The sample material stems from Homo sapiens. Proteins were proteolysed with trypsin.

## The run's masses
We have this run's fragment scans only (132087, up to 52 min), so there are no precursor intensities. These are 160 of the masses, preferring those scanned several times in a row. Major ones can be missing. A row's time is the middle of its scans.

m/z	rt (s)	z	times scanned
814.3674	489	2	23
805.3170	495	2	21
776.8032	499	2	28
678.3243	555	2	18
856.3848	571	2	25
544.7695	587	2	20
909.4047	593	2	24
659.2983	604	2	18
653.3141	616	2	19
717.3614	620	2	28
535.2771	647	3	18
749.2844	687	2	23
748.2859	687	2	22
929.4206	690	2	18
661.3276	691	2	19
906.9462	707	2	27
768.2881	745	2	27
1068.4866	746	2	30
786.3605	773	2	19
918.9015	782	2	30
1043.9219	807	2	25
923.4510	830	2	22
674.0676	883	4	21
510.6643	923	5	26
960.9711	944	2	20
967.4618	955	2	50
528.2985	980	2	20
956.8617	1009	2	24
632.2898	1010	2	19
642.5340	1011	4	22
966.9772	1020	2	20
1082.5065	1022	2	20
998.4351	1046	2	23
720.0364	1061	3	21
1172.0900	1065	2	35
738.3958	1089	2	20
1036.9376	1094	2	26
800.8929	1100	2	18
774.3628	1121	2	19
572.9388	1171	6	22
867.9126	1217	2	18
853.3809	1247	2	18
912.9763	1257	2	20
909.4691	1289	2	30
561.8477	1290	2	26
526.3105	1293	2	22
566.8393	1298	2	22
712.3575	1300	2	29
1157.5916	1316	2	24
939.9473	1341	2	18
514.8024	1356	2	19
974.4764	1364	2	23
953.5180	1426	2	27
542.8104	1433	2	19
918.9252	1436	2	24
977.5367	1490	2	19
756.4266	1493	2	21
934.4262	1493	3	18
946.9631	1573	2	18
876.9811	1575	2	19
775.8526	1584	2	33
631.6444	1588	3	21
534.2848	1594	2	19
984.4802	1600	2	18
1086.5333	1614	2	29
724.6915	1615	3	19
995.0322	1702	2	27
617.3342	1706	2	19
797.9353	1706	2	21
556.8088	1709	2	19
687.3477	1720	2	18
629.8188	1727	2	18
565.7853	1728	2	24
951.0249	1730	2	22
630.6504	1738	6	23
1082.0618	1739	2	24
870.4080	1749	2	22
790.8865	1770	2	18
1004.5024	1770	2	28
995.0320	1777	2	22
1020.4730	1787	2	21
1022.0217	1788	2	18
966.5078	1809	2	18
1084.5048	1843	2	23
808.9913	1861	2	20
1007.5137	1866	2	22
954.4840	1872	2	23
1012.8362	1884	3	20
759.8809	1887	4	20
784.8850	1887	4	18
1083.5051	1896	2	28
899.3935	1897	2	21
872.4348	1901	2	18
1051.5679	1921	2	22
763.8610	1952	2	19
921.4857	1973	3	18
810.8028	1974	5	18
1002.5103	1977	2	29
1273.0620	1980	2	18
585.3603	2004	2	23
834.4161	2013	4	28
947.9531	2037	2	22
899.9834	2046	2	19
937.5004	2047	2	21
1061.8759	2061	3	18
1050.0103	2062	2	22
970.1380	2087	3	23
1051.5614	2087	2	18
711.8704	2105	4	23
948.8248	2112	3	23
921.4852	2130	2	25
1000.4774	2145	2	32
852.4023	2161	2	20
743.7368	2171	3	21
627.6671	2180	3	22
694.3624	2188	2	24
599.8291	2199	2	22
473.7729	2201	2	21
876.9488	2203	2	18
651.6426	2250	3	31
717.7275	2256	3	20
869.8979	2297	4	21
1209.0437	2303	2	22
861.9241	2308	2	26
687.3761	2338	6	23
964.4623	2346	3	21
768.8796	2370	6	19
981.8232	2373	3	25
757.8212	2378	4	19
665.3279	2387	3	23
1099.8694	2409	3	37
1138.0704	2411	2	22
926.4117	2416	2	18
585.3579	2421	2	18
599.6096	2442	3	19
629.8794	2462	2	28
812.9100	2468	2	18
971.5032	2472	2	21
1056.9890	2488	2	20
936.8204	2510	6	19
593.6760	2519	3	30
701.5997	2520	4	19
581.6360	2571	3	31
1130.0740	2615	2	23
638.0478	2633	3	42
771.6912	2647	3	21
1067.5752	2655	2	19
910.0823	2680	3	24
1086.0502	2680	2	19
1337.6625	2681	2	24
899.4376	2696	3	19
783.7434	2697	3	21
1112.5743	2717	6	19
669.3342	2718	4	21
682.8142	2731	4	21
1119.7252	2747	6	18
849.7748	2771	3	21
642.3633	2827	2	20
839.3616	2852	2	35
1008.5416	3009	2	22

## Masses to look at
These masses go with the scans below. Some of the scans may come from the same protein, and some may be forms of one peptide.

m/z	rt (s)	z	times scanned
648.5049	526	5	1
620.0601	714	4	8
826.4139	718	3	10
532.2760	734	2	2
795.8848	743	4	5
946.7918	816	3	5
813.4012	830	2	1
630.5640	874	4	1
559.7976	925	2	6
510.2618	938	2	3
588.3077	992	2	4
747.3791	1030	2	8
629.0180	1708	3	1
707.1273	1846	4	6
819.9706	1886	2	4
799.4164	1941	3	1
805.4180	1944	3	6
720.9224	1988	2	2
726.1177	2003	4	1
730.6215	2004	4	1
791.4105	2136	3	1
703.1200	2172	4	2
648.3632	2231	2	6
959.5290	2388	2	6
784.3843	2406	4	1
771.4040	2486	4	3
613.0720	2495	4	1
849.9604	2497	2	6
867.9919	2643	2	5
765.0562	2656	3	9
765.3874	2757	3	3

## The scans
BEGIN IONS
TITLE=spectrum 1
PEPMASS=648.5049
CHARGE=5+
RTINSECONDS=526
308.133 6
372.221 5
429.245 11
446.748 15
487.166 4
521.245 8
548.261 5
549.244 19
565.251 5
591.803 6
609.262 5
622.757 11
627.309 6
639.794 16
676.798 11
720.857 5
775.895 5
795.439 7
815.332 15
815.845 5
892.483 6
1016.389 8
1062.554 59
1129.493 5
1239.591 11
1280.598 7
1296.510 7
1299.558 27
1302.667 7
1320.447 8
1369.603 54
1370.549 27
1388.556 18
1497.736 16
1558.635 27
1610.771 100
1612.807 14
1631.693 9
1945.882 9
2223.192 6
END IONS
Match: DGSP[Oxidation]GGKGDRGENGSP[Oxidation]GAP[Oxidation]GAP[Oxidation]GHP[Oxidation]GPP[Oxidation]GPVGPAGK - long shot; DGSP[Oxidation]GGKGDRGENGSP[Oxidation]GAP[Oxidation]GAP[Oxidation]GHP[Oxidation]GPPGP[Oxidation]VGPAGK - long shot
The fragments leave the site open.
Interpreted peaks for the first candidate: {"308.133": "internal P[Oxidation]GH", "372.221": "y4", "429.245": "y5", "446.748": "y10^2", "565.251": "b12^2", "591.803": "y13-NH3^2", "720.857": "y16^2", "795.439": "y9", "892.483": "y10", "1062.554": "y12", "1129.493": "b12", "1239.591": "y14-NH3", "1370.549": "b15-NH3", "1497.736": "y17", "1610.771": "y18"}

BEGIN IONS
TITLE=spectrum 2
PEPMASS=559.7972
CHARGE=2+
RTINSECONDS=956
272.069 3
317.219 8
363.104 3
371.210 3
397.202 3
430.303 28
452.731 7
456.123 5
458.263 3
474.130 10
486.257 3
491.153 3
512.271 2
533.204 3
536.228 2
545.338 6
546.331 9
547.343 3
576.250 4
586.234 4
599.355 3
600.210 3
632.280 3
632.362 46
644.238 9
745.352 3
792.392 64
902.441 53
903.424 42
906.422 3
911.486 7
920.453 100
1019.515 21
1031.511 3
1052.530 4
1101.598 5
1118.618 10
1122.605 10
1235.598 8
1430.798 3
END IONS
Match: VVQC[Carbamidomethyl]SDLGLK - near certain
Interpreted peaks: {"317.219": "y3", "430.303": "y4", "491.153": "internal QC[Carbamidomethyl]SD", "632.362": "y6", "792.392": "y7", "902.441": "y8-H2O", "903.424": "y8-NH3", "920.453": "y8", "1019.515": "y9"}

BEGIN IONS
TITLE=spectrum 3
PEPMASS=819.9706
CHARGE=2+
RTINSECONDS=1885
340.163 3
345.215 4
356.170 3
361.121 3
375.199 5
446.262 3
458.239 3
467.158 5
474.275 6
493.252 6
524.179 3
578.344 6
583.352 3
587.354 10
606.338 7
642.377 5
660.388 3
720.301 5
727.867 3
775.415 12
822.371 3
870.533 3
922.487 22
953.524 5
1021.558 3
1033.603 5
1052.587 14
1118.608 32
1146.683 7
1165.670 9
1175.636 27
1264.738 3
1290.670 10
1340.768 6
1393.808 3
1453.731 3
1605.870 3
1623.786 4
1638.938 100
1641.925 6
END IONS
Match: [Carbamidomethyl]-GLQHLYALVLVNNK - toss-up; GLQH[Carbamidomethyl]LYALVLVNNK - long shot
The fragments leave the site open.
Interpreted peaks for the first candidate: {"375.199": "y3", "474.275": "y4", "493.252": "b4", "578.344": "a5", "587.354": "y5", "606.338": "b5", "642.377": "y11^2", "870.533": "y8", "953.524": "b8", "1033.603": "y9", "1052.587": "b9", "1146.683": "y10", "1165.670": "b10", "1264.738": "b11", "1638.938": "prec"}

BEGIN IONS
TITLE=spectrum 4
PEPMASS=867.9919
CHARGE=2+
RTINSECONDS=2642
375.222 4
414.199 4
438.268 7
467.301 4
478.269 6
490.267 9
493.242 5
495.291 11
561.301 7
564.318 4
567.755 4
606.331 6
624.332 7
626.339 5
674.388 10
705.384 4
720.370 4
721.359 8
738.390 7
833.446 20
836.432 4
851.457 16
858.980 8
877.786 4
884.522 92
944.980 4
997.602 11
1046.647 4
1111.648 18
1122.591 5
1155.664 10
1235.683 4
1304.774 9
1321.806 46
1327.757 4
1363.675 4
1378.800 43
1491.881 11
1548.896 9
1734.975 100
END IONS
Match: EGGLGPLNIPLLADVTR - near certain
Interpreted peaks: {"414.199": "b5", "490.267": "y4", "493.242": "b6-H2O", "561.301": "y5", "606.331": "b7-H2O", "624.332": "b7", "674.388": "y6", "720.370": "b8-H2O", "721.359": "b8-NH3", "738.390": "b8", "833.446": "b9-H2O", "851.457": "b9", "858.980": "prec-H2O^2", "884.522": "y8", "997.602": "y9", "1111.648": "y10", "1304.774": "y12-NH3", "1321.806": "y12", "1378.800": "y13", "1491.881": "y14", "1548.896": "y15", "1734.975": "prec"}

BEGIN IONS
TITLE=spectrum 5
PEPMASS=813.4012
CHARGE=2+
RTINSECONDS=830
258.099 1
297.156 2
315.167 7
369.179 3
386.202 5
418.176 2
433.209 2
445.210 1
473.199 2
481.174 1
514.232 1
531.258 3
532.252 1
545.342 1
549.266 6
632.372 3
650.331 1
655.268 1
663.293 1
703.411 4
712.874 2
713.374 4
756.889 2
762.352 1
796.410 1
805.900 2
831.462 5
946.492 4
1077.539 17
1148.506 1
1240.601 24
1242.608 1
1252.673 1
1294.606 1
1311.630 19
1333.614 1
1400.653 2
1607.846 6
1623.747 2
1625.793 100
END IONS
Match: NSIAYMDQASGNVKK - near certain
Interpreted peaks: {"297.156": "b3-H2O", "315.167": "b3", "369.179": "b4-NH3", "386.202": "b4", "481.174": "internal AYMD", "531.258": "b5-H2O", "545.342": "y5", "549.266": "b5", "632.372": "y6", "703.411": "y7", "712.874": "y13^2", "831.462": "y8", "946.492": "y9", "1077.539": "y10", "1240.601": "y11", "1294.606": "y12-NH3", "1311.630": "y12", "1625.793": "prec"}

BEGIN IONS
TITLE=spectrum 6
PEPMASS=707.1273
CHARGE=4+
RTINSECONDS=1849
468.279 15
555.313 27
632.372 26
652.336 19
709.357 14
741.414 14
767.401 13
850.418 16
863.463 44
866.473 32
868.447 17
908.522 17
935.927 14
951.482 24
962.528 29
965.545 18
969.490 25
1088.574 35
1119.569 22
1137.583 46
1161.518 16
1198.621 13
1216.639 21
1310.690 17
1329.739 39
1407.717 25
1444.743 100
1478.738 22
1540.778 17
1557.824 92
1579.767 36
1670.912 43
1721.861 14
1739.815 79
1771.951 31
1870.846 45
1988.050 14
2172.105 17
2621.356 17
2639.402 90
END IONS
Match: SVPKEISPDTTLLDLQNNDISELRK - very likely
Interpreted peaks: {"555.313": "internal PKEIS", "632.372": "y5", "741.414": "b7", "1088.574": "y9", "1137.583": "b11-H2O", "1198.621": "y10-H2O", "1216.639": "y10", "1444.743": "y12", "1540.778": "y13-NH3", "1557.824": "y13", "1670.912": "y14", "1771.951": "y15", "1988.050": "y17", "2172.105": "y19", "2621.356": "y23-H2O", "2639.402": "y23"}

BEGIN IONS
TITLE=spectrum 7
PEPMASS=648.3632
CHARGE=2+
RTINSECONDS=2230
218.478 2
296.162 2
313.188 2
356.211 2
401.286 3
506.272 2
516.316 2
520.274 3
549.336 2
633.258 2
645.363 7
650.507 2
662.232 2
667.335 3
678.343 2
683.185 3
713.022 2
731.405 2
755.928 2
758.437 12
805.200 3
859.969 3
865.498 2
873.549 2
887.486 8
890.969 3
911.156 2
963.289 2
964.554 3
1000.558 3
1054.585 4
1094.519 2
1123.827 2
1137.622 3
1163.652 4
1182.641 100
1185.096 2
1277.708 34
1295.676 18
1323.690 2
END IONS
Match: IQ[Ammonia-loss]AIELEDLLR - likely
Interpreted peaks: {"296.162": "b3", "401.286": "y3", "516.316": "y4", "520.274": "b5-H2O", "645.363": "y5", "758.437": "y6", "887.486": "y7", "1000.558": "y8", "1054.585": "y9-NH3", "1182.641": "y10"}

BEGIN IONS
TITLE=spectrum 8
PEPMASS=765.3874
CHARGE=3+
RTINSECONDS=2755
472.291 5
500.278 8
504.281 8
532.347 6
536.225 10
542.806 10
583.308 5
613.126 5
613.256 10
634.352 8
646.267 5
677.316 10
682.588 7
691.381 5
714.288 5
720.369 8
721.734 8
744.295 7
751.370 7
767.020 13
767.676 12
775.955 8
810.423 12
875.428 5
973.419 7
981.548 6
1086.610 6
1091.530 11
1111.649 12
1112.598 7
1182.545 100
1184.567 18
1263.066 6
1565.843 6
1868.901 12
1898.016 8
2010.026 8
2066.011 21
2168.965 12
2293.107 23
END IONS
Match: LDGN[Deamidated]YLKPPIPLDLMMC[Carbamidomethyl]FR - likely
Interpreted peaks: {"613.256": "y4", "677.316": "b6", "744.295": "y5", "1112.598": "b10", "1182.545": "y9", "2066.011": "y17"}

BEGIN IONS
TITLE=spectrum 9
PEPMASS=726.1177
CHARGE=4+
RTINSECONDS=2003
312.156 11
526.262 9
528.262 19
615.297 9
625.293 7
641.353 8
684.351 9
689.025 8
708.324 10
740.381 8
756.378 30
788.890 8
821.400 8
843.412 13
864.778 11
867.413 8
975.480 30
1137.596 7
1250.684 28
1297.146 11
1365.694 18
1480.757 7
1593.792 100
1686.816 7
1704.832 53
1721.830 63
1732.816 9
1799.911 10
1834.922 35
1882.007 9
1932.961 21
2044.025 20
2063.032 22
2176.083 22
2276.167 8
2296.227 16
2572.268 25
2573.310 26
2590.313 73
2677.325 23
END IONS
Match: [Glu->pyro-Glu]-EISPDTTLLDLQNNDISELRKDDFK - likely
Interpreted peaks: {"312.156": "b3", "625.293": "b6", "641.353": "internal PDTTLL", "708.324": "b7-H2O", "740.381": "y12^2", "788.890": "y13-NH3^2", "821.400": "b8-H2O", "975.480": "y16^2", "1137.596": "y9", "1250.684": "y10", "1365.694": "y11", "1593.792": "y13", "1704.832": "y14-NH3", "1721.830": "y14", "1834.922": "y15", "1932.961": "y16-NH3", "2063.032": "y17", "2176.083": "y18", "2572.268": "y22-H2O", "2573.310": "y22-NH3", "2590.313": "y22", "2677.325": "y23"}

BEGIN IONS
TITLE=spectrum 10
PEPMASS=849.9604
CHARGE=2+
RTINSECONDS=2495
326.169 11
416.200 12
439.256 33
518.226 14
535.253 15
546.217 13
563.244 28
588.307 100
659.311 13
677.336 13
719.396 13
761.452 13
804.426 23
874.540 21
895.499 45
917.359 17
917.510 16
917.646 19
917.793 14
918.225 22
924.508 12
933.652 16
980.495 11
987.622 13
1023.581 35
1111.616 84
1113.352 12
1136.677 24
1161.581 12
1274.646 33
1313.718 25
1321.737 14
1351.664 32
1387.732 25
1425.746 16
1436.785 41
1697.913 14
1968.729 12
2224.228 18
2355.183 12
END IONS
Match: LDGNYLKPPIPLDLM - very likely
Interpreted peaks: {"326.169": "internal PLD", "439.256": "internal IPLD", "535.253": "a5", "546.217": "b5-NH3", "563.244": "b5", "588.307": "y5", "659.311": "b6-NH3", "804.426": "b7", "895.499": "y8", "1023.581": "y9", "1111.616": "b10", "1136.677": "y10", "1321.737": "b12", "1436.785": "b13"}

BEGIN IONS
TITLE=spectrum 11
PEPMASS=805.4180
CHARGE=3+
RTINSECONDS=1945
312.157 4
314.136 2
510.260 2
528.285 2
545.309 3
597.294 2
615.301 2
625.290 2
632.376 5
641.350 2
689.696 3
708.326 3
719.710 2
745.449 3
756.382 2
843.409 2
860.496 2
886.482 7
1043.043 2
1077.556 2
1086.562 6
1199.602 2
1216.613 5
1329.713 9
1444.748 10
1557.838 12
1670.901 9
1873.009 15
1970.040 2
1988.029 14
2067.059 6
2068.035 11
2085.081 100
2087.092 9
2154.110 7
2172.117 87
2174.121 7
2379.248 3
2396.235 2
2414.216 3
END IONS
Relative to scan 6, the neutral mass is about 411.25 Da lighter. The peaks in common include that scan's y5, y10, y12, y13, y14, y17 and y19.
Match: EISPDTTLLDLQNNDISELRK - near certain
Interpreted peaks: {"312.157": "b3-H2O", "314.136": "internal PDT", "625.290": "b6-H2O", "632.376": "y5", "641.350": "internal PDTTLL", "745.449": "y6", "860.496": "y7", "886.482": "y15^2", "1043.043": "y18^2", "1077.556": "y19-H2O^2", "1086.562": "y19^2", "1199.602": "y10-NH3", "1216.613": "y10", "1329.713": "y11", "1444.748": "y12", "1557.838": "y13", "1670.901": "y14", "1873.009": "y16", "1970.040": "y17-H2O", "1988.029": "y17", "2067.059": "y18-H2O", "2068.035": "y18-NH3", "2085.081": "y18", "2154.110": "y19-H2O", "2172.117": "y19"}

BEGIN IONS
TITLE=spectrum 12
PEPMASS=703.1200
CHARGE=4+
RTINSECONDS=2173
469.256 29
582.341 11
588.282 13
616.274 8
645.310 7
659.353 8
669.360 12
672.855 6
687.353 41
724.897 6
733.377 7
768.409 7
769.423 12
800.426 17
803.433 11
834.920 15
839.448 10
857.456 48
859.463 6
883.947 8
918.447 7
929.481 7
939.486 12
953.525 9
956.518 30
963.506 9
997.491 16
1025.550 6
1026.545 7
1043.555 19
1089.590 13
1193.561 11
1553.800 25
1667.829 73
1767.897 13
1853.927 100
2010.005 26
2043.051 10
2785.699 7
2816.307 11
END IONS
Match: KLGC[Carbamidomethyl]EVLGVSVDSQFTHLAWINT[Dehydrated]PR - very likely
Interpreted peaks: {"469.256": "y4", "582.341": "y5", "588.282": "b5", "659.353": "a6", "669.360": "y11^2", "672.855": "b13^2", "687.353": "b6", "733.377": "y12^2", "768.409": "y6", "800.426": "b7", "839.448": "y7", "857.456": "b8", "883.947": "y15^2", "918.447": "y16-H2O^2", "939.486": "b9-NH3", "956.518": "b9", "1025.550": "b10-H2O", "1026.545": "b10-NH3", "1043.555": "b10", "1089.590": "y9", "1667.829": "y14", "1853.927": "y16", "2010.005": "y18"}

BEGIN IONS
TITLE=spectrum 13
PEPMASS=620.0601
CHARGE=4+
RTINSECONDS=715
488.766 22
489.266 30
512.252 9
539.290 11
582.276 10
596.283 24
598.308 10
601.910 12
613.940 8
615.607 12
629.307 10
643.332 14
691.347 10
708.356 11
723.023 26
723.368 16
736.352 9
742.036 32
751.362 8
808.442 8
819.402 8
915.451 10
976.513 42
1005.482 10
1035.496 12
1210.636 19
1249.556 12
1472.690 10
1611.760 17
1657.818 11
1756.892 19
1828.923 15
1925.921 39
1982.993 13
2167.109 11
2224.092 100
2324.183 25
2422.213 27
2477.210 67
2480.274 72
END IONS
Match: GPVGPSGPP[Oxidation]GKDGTSGHP[Oxidation]GPIGPP[Oxidation]GPR - long shot
Interpreted peaks: {"488.766": "y10^2", "539.290": "y5", "708.356": "y15^2", "723.023": "y23^3", "742.036": "y24^3", "751.362": "b17^2", "819.402": "b10", "976.513": "y10", "1035.496": "y22^2", "1828.923": "y19", "1925.921": "y20", "1982.993": "y21", "2224.092": "y24", "2477.210": "prec"}

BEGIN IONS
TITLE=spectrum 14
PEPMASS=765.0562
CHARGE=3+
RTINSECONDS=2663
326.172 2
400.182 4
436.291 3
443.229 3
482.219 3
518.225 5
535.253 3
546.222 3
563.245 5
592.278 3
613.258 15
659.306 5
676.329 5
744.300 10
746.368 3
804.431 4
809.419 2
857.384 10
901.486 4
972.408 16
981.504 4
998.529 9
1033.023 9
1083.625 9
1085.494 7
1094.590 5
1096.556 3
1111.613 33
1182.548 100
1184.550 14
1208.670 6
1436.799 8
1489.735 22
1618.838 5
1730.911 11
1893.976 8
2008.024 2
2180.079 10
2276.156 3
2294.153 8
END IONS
Against scan 10, this peptide measures about 594.24 Da heavier. The peaks in common include scan 10's b5, b7 and b10. Shifted by that mass: scan 10's y5 to 1182.548 (y9 here), y8 to 1489.735 (y12 here), y10 to 1730.911 (y14 here).
Match: LDGNYLKPPIPLDLMMC[Carbamidomethyl]FR - near certain
Interpreted peaks: {"326.172": "internal PLD", "400.182": "b4", "436.291": "internal LKPP", "482.219": "y3", "535.253": "a5", "546.222": "b5-NH3", "563.245": "b5", "613.258": "y4", "659.306": "b6-NH3", "676.329": "b6", "744.300": "y5", "804.431": "b7", "809.419": "y13^2", "857.384": "y6", "901.486": "b8", "972.408": "y7", "981.504": "b9-NH3", "998.529": "b9", "1033.023": "y17^2", "1083.625": "a10", "1085.494": "y8", "1094.590": "b10-NH3", "1111.613": "b10", "1182.548": "y9", "1208.670": "b11", "1489.735": "y12", "1730.911": "y14", "1893.976": "y15", "2008.024": "y16", "2180.079": "y18"}

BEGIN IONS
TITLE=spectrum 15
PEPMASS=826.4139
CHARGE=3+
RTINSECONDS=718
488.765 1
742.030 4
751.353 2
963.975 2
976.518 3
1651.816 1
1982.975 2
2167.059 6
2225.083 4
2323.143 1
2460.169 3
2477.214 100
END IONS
Match: GPVGPSGPP[Oxidation]GKDGTSGHP[Oxidation]GPIGPP[Oxidation]GPR - long shot
Interpreted peaks: {"488.765": "y10^2", "742.030": "y24^3", "751.353": "b17^2", "976.518": "y10", "1982.975": "y21", "2167.059": "y23", "2323.143": "y25", "2477.214": "prec"}

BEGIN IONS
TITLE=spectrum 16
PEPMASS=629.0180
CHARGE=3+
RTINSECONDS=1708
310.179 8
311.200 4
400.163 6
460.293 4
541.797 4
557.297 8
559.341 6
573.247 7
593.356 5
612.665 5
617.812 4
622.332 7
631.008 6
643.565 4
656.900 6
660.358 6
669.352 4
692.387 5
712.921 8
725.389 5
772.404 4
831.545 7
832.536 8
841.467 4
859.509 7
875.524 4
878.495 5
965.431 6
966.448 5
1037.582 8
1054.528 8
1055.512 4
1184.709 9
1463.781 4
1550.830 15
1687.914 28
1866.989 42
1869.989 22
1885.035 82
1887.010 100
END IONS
Match: WFQQ[Ammonia-loss]KPGQAPVLVIYK - long shot; WFQ[Ammonia-loss]QKPGQAPVLVIYK - long shot
The fragments leave the site open.
Interpreted peaks for the first candidate: {"310.179": "y2", "573.247": "b4", "656.900": "y12^2", "831.545": "y7", "841.467": "y15-NH3^2", "966.448": "b8-NH3", "1054.528": "b9", "1184.709": "y11"}

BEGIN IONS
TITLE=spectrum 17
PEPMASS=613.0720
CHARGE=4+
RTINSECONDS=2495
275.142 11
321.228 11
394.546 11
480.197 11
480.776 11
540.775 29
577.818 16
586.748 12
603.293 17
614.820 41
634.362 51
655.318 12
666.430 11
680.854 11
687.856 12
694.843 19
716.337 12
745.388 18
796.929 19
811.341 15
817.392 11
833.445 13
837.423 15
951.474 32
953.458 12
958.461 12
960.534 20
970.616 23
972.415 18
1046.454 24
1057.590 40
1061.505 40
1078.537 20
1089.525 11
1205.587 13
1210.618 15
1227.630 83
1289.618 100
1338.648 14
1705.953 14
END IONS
Match: not identified

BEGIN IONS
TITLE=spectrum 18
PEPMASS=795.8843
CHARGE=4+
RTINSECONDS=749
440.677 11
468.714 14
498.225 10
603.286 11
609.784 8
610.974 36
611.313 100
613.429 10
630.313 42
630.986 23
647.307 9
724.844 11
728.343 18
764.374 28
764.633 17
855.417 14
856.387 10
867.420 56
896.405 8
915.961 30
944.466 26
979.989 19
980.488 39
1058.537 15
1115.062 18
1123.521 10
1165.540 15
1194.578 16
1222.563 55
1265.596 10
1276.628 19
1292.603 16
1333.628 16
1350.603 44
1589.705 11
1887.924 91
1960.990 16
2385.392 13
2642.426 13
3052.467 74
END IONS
Match: GAP[Oxidation]GEKGEGGPP[Oxidation]GVAGPP[Oxidation]GGSGPAGPP[Oxidation]GPQGVKGER - long shot
Interpreted peaks: {"468.714": "b11-NH3^2", "603.286": "b14-NH3^2", "610.974": "y20^3", "647.307": "b15^2", "856.387": "b10", "867.420": "y19^2", "915.961": "y20^2", "944.466": "y21^2", "979.989": "y22^2", "980.488": "y33^3", "1123.521": "b13", "1194.578": "a14", "1222.563": "b14", "1333.628": "b16-NH3", "1350.603": "b16", "1887.924": "y21", "3052.467": "y34"}

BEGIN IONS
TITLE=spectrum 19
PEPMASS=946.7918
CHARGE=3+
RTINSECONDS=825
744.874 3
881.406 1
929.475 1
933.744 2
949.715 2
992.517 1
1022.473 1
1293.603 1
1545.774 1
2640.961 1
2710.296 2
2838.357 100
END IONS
Match: GAP[Oxidation]GEKGEGGPP[Oxidation]GVAGPP[Oxidation]GGSGPAGPP[Oxidation]GPQGVK - long shot
Interpreted peaks: {"744.874": "y17^2", "881.406": "b21^2", "1022.473": "b25^2", "1293.603": "b15", "1545.774": "y18", "2710.296": "y31", "2838.357": "prec"}

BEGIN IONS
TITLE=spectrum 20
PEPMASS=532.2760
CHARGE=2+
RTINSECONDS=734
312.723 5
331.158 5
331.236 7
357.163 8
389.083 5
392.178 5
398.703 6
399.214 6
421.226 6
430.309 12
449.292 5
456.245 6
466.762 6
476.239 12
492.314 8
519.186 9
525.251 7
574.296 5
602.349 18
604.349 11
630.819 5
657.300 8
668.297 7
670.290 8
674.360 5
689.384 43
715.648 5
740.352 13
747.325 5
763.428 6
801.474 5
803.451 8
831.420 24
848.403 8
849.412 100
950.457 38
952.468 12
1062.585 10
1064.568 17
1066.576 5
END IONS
Match: ITC[Carbamidomethyl]SGDVLAK - near certain
Interpreted peaks: {"331.236": "y3", "357.163": "b3-H2O", "430.309": "y4", "602.349": "y6", "689.384": "y7", "849.412": "y8", "950.457": "y9"}

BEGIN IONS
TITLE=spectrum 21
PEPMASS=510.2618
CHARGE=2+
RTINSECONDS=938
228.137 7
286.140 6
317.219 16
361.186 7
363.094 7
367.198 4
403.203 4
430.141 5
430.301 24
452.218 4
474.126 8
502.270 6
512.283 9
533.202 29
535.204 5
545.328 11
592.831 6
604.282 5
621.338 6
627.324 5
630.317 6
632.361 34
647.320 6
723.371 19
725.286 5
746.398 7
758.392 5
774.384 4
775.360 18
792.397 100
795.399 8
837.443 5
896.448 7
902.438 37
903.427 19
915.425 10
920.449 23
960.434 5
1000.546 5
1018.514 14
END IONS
Against scan 2, the neutral mass is about 99.07 Da lighter. Shared peaks include scan 2's y3, y4, y6, y7 and y8.
Match: VQC[Carbamidomethyl]SDLGLK - near certain
Interpreted peaks: {"228.137": "b2", "286.140": "internal DLG", "317.219": "y3", "363.094": "internal C[Carbamidomethyl]SD", "430.301": "y4", "452.218": "y8-NH3^2", "545.328": "y5", "632.361": "y6", "774.384": "y7-H2O", "775.360": "y7-NH3", "792.397": "y7", "902.438": "y8-H2O", "903.427": "y8-NH3", "920.449": "y8"}

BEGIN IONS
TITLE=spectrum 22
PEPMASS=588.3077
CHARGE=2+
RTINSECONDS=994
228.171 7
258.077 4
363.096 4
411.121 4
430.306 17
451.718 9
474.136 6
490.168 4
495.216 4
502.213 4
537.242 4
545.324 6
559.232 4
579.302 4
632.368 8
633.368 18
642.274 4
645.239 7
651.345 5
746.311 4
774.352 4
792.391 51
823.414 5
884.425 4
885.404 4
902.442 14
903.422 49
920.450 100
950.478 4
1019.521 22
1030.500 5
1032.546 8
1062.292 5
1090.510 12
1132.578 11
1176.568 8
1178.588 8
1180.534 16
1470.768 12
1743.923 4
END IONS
Against scan 2, this peptide measures about 57.02 Da heavier. Recurring here: that scan's y4, y6, y7, y8 and y9.
Match: [Carbamidomethyl]-VVQC[Carbamidomethyl]SDLGLK - very likely
Interpreted peaks: {"228.171": "a2", "363.096": "internal C[Carbamidomethyl]SD", "430.306": "y4", "451.718": "y8-H2O^2", "545.324": "y5", "579.302": "prec-H2O^2", "632.368": "y6", "746.311": "b6", "792.391": "y7", "902.442": "y8-H2O", "903.422": "y8-NH3", "920.450": "y8", "1019.521": "y9"}

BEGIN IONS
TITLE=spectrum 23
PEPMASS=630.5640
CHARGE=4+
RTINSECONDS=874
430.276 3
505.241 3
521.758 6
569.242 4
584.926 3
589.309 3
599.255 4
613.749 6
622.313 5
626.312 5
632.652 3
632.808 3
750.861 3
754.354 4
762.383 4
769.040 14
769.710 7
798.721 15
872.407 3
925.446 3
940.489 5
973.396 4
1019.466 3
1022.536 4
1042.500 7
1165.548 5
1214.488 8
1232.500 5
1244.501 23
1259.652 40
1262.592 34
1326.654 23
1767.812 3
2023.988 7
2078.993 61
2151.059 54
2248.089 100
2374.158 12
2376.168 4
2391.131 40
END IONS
Match: none found

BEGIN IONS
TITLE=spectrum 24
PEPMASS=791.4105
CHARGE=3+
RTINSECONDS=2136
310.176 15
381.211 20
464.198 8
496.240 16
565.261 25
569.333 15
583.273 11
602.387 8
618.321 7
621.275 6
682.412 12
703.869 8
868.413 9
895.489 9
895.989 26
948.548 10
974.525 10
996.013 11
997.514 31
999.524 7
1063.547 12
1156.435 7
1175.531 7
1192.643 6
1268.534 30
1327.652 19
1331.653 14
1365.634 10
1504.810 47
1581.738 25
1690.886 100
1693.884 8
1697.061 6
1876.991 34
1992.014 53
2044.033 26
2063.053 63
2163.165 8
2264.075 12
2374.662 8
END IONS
Match: unassigned

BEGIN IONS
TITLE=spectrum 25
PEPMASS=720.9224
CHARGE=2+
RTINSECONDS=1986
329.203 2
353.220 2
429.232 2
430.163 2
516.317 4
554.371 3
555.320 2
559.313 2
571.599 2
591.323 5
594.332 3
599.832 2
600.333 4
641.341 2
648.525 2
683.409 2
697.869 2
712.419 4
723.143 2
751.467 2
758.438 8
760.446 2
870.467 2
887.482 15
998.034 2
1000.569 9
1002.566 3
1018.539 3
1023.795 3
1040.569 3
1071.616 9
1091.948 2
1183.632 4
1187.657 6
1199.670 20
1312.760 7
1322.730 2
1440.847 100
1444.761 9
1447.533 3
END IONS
Match: KIQAIELEDLLR - near certain
Interpreted peaks: {"353.220": "b3-NH3", "516.317": "y4", "554.371": "b5", "591.323": "y10-H2O^2", "600.333": "y10^2", "683.409": "b6", "712.419": "prec-NH3^2", "758.438": "y6", "870.467": "y7-NH3", "887.482": "y7", "1000.569": "y8", "1040.569": "b9", "1071.616": "y9", "1199.670": "y10", "1312.760": "y11", "1440.847": "prec"}

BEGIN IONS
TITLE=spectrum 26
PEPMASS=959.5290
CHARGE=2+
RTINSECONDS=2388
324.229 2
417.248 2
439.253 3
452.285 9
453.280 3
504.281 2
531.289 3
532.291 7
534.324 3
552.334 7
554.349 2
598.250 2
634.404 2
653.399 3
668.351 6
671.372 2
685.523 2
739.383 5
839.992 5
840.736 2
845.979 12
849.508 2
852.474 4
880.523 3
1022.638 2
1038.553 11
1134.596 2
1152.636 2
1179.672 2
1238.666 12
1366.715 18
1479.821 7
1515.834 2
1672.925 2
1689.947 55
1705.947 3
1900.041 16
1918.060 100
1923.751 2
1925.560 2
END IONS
Match: EVPLLQSLWLAHNEIR - near certain
Interpreted peaks: {"324.229": "internal PLL", "417.248": "y3", "439.253": "b4", "452.285": "internal PLLQ", "531.289": "y4", "534.324": "b5-H2O", "552.334": "b5", "668.351": "y5", "739.383": "y6", "852.474": "y7", "880.523": "b8", "1038.553": "y8", "1134.596": "y9-NH3", "1179.672": "b10", "1238.666": "y10", "1366.715": "y11", "1479.821": "y12", "1672.925": "y14-NH3", "1689.947": "y14", "1918.060": "prec"}

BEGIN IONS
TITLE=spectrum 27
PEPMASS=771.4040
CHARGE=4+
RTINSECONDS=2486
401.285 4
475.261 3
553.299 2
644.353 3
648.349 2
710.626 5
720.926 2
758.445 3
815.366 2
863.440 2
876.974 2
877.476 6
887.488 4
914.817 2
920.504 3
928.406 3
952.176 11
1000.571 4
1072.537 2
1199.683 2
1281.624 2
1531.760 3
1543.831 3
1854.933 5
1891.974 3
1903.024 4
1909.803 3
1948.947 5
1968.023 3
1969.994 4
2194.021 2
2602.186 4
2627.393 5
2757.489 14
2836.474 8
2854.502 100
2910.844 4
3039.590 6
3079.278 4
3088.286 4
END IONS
Match: DLPETLNELHLDHN[Deamidated]KIQAIELEDLLR - toss-up; DLPETLN[Deamidated]ELHLDHNKIQAIELEDLLR - long shot
The fragments leave the site open.
Interpreted peaks for the first candidate: {"401.285": "y3", "720.926": "y12^2", "758.445": "y6", "887.488": "y7", "952.176": "y24^3", "1000.571": "y8", "1199.683": "y10", "1903.024": "y16-H2O", "2757.489": "y23", "2836.474": "y24-H2O", "2854.502": "y24"}

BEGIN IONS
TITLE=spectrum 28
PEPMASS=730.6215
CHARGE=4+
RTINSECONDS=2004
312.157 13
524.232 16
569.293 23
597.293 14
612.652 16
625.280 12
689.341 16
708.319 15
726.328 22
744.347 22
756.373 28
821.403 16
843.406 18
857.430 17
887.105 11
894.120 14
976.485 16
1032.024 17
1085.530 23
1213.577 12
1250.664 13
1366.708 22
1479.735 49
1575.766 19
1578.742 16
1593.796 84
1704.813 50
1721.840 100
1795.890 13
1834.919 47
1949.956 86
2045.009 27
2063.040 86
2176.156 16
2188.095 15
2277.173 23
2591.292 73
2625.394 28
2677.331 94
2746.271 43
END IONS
Compared with scan 11, the neutral mass is about 505.22 Da heavier. Shifted by that mass: that scan's y6 to 1250.664 (y10 here), y10 to 1721.840 (y14 here), y11 to 1834.919 (y15 here), y12 to 1949.956 (y16 here), y13 to 2063.040 (y17 here).
Match: EISPDTTLLDLQNNDISELRKDDFK - near certain
Interpreted peaks: {"312.157": "b3-H2O", "524.232": "y4", "569.293": "y9^2", "625.280": "b6-H2O", "726.328": "b7-H2O", "744.347": "b7", "857.430": "b8", "1032.024": "y17^2", "1085.530": "b10", "1250.664": "y10", "1479.735": "y12", "1575.766": "y13-H2O", "1593.796": "y13", "1704.813": "y14-NH3", "1721.840": "y14", "1834.919": "y15", "1949.956": "y16", "2045.009": "y17-H2O", "2063.040": "y17", "2176.156": "y18", "2277.173": "y19", "2677.331": "y23"}

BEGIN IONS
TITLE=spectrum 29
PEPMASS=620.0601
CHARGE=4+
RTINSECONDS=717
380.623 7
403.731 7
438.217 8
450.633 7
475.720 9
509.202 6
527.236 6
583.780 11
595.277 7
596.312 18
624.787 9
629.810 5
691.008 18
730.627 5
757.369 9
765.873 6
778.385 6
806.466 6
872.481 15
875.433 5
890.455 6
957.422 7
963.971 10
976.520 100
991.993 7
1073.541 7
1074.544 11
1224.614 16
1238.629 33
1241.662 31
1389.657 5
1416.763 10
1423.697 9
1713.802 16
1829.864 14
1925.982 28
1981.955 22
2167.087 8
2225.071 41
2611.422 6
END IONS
Match: GPVGPSGPP[Oxidation]GKDGTSGHP[Oxidation]GPIGPP[Oxidation]GPR - long shot
Interpreted peaks: {"403.731": "y8^2", "596.312": "y6", "757.369": "y16-NH3^2", "765.873": "y16^2", "806.466": "y8", "976.520": "y10", "991.993": "y21^2", "1925.982": "y20", "2167.087": "y23"}

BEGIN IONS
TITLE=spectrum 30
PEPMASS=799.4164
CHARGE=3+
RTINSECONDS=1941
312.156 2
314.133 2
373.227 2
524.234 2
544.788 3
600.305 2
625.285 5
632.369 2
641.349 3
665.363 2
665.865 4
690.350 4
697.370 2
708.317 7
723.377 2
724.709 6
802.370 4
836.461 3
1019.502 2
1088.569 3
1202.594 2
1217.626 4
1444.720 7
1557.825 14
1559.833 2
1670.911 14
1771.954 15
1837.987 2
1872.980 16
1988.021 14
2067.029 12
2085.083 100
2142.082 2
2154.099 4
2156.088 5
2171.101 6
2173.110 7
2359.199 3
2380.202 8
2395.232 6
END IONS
Match: EIS[Dehydrated]PDTTLLDLQNNDISELRK - toss-up; E[Dehydrated]ISPDTTLLDLQNNDISELRK - long shot; EISPDT[Dehydrated]TLLDLQNNDISELRK - long shot; EISPD[Dehydrated]TTLLDLQNNDISELRK - long shot
The fragments leave the site open.
Interpreted peaks for the first candidate: {"312.156": "b3", "314.133": "internal PDT", "373.227": "y6^2", "524.234": "b5", "544.788": "y9^2", "600.305": "y10-NH3^2", "625.285": "b6", "632.369": "y5", "641.349": "internal PDTTLL", "665.363": "y11^2", "708.317": "b7-H2O", "1088.569": "y9", "1444.720": "y12", "1557.825": "y13", "1670.911": "y14", "1771.954": "y15", "1872.980": "y16", "1988.021": "y17", "2085.083": "y18", "2154.099": "y19"}

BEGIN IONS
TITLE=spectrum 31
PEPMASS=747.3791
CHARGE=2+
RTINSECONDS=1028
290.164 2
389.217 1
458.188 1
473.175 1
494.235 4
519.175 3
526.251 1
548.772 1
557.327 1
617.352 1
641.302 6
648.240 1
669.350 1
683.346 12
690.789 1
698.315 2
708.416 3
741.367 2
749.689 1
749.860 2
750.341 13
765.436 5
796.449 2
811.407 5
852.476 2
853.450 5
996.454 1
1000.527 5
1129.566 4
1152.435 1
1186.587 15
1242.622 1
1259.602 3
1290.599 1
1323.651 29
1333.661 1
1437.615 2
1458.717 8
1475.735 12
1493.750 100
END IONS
Match: GLHGEFGLP[Oxidation]GPAGP[Oxidation]R - long shot; GLHGEFGLP[Oxidation]GP[Oxidation]AGPR - long shot
The fragments leave the site open.
Interpreted peaks for the first candidate: {"290.164": "b3-H2O", "494.235": "b5", "641.302": "b6", "683.346": "y7", "698.315": "b7", "811.407": "b8", "853.450": "y9", "1000.527": "y10", "1129.566": "y11", "1186.587": "y12", "1323.651": "y13", "1493.750": "prec"}

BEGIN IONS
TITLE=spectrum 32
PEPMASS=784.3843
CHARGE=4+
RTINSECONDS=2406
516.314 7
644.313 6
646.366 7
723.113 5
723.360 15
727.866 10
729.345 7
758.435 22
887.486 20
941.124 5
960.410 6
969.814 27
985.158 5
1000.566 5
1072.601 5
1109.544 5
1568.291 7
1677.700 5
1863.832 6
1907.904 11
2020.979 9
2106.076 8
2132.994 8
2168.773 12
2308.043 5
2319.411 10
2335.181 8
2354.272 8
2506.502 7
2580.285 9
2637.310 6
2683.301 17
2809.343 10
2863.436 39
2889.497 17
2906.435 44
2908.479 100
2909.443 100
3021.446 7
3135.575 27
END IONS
Match: DLPETLNELHLDHNKIQAIELEDLLR, carrying an iron(III) ion in place of three protons (+52.911 Da) at an undetermined site - toss-up
Interpreted peaks: {"516.314": "y4", "758.435": "y6", "887.486": "y7", "1000.566": "y8", "1677.700": "b14-NH3", "2809.343": "y23", "2906.435": "y24"}

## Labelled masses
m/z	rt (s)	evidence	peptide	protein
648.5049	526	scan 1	DGSP[Oxidation]GGKGDRGENGSP[Oxidation]GAP[Oxidation]GAP[Oxidation]GHP[Oxidation]GPP[Oxidation]GPVGPAGK (only a guess)	COL3A1, if the peptide is right
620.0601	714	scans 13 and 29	GPVGPSGPP[Oxidation]GKDGTSGHP[Oxidation]GPIGPP[Oxidation]GPR (only a guess)	COL3A1, if the peptide is right
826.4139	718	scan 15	GPVGPSGPP[Oxidation]GKDGTSGHP[Oxidation]GPIGPP[Oxidation]GPR (only a guess)	COL3A1, if the peptide is right
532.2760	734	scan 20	ITC[Carbamidomethyl]SGDVLAK	IGLV3-27
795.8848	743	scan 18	GAP[Oxidation]GEKGEGGPP[Oxidation]GVAGPP[Oxidation]GGSGPAGPP[Oxidation]GPQGVKGER (only a guess)	COL3A1, if the peptide is right
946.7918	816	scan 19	GAP[Oxidation]GEKGEGGPP[Oxidation]GVAGPP[Oxidation]GGSGPAGPP[Oxidation]GPQGVK (only a guess)	COL3A1, if the peptide is right
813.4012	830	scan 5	NSIAYMDQASGNVKK	COL3A1
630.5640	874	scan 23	unknown	-
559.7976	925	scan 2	VVQC[Carbamidomethyl]SDLGLK	BGN
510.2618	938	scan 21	VQC[Carbamidomethyl]SDLGLK	BGN
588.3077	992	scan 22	[Carbamidomethyl]-VVQC[Carbamidomethyl]SDLGLK	BGN
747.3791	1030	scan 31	GLHGEFGLP[Oxidation]GPAGP[Oxidation]R (only a guess)	COL1A2, if the peptide is right
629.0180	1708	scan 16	WFQQ[Ammonia-loss]KPGQAPVLVIYK (only a guess)	IGLV3-27, if the peptide is right
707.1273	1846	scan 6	SVPKEISPDTTLLDLQNNDISELRK	BGN
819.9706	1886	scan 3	[Carbamidomethyl]-GLQHLYALVLVNNK (only a guess)	BGN, if the peptide is right
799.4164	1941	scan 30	EIS[Dehydrated]PDTTLLDLQNNDISELRK (site uncertain)	BGN
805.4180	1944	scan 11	EISPDTTLLDLQNNDISELRK	BGN
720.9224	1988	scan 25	KIQAIELEDLLR	BGN
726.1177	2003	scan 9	[Glu->pyro-Glu]-EISPDTTLLDLQNNDISELRKDDFK (uncertain)	BGN, if the peptide is right
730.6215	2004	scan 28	EISPDTTLLDLQNNDISELRKDDFK	BGN
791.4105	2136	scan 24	unknown	-
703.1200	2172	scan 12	KLGC[Carbamidomethyl]EVLGVSVDSQFTHLAWINT[Dehydrated]PR	PRDX2
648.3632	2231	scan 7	IQ[Ammonia-loss]AIELEDLLR (uncertain)	BGN, if the peptide is right
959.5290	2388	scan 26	EVPLLQSLWLAHNEIR	ISLR
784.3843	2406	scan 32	DLPETLNELHLDHNKIQAIELEDLLR with an iron(III) ion in place of three protons (+52.911 Da); the site is not settled (only a guess)	BGN, if the peptide is right
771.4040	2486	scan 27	DLPETLNELHLDHN[Deamidated]KIQAIELEDLLR (only a guess)	BGN, if the peptide is right
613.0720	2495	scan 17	unknown	-
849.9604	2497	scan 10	LDGNYLKPPIPLDLM	PRELP
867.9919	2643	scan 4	EGGLGPLNIPLLADVTR	PRDX2
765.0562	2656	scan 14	LDGNYLKPPIPLDLMMC[Carbamidomethyl]FR	PRELP
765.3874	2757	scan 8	LDGN[Deamidated]YLKPPIPLDLMMC[Carbamidomethyl]FR (uncertain)	PRELP, if the peptide is right

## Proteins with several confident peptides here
- Scans 2, 6, 11, 21, 22, 25, 28 and 30: 6 peptides of Biglycan (BGN, P21810). These scans cover residues 73-111 and 240-251 of its 368 residues. Scans 3, 7, 9, 27 and 32 may belong here too.
- Scans 4 and 12: 2 peptides of Peroxiredoxin-2 (PRDX2, P32119). These scans cover residues 67-91 and 93-109 of its 198 residues.
- Scans 10 and 14: 2 peptides of Prolargin (PRELP, P51888). These scans cover residues 357-375 of its 382 residues. Scan 8 may belong here too.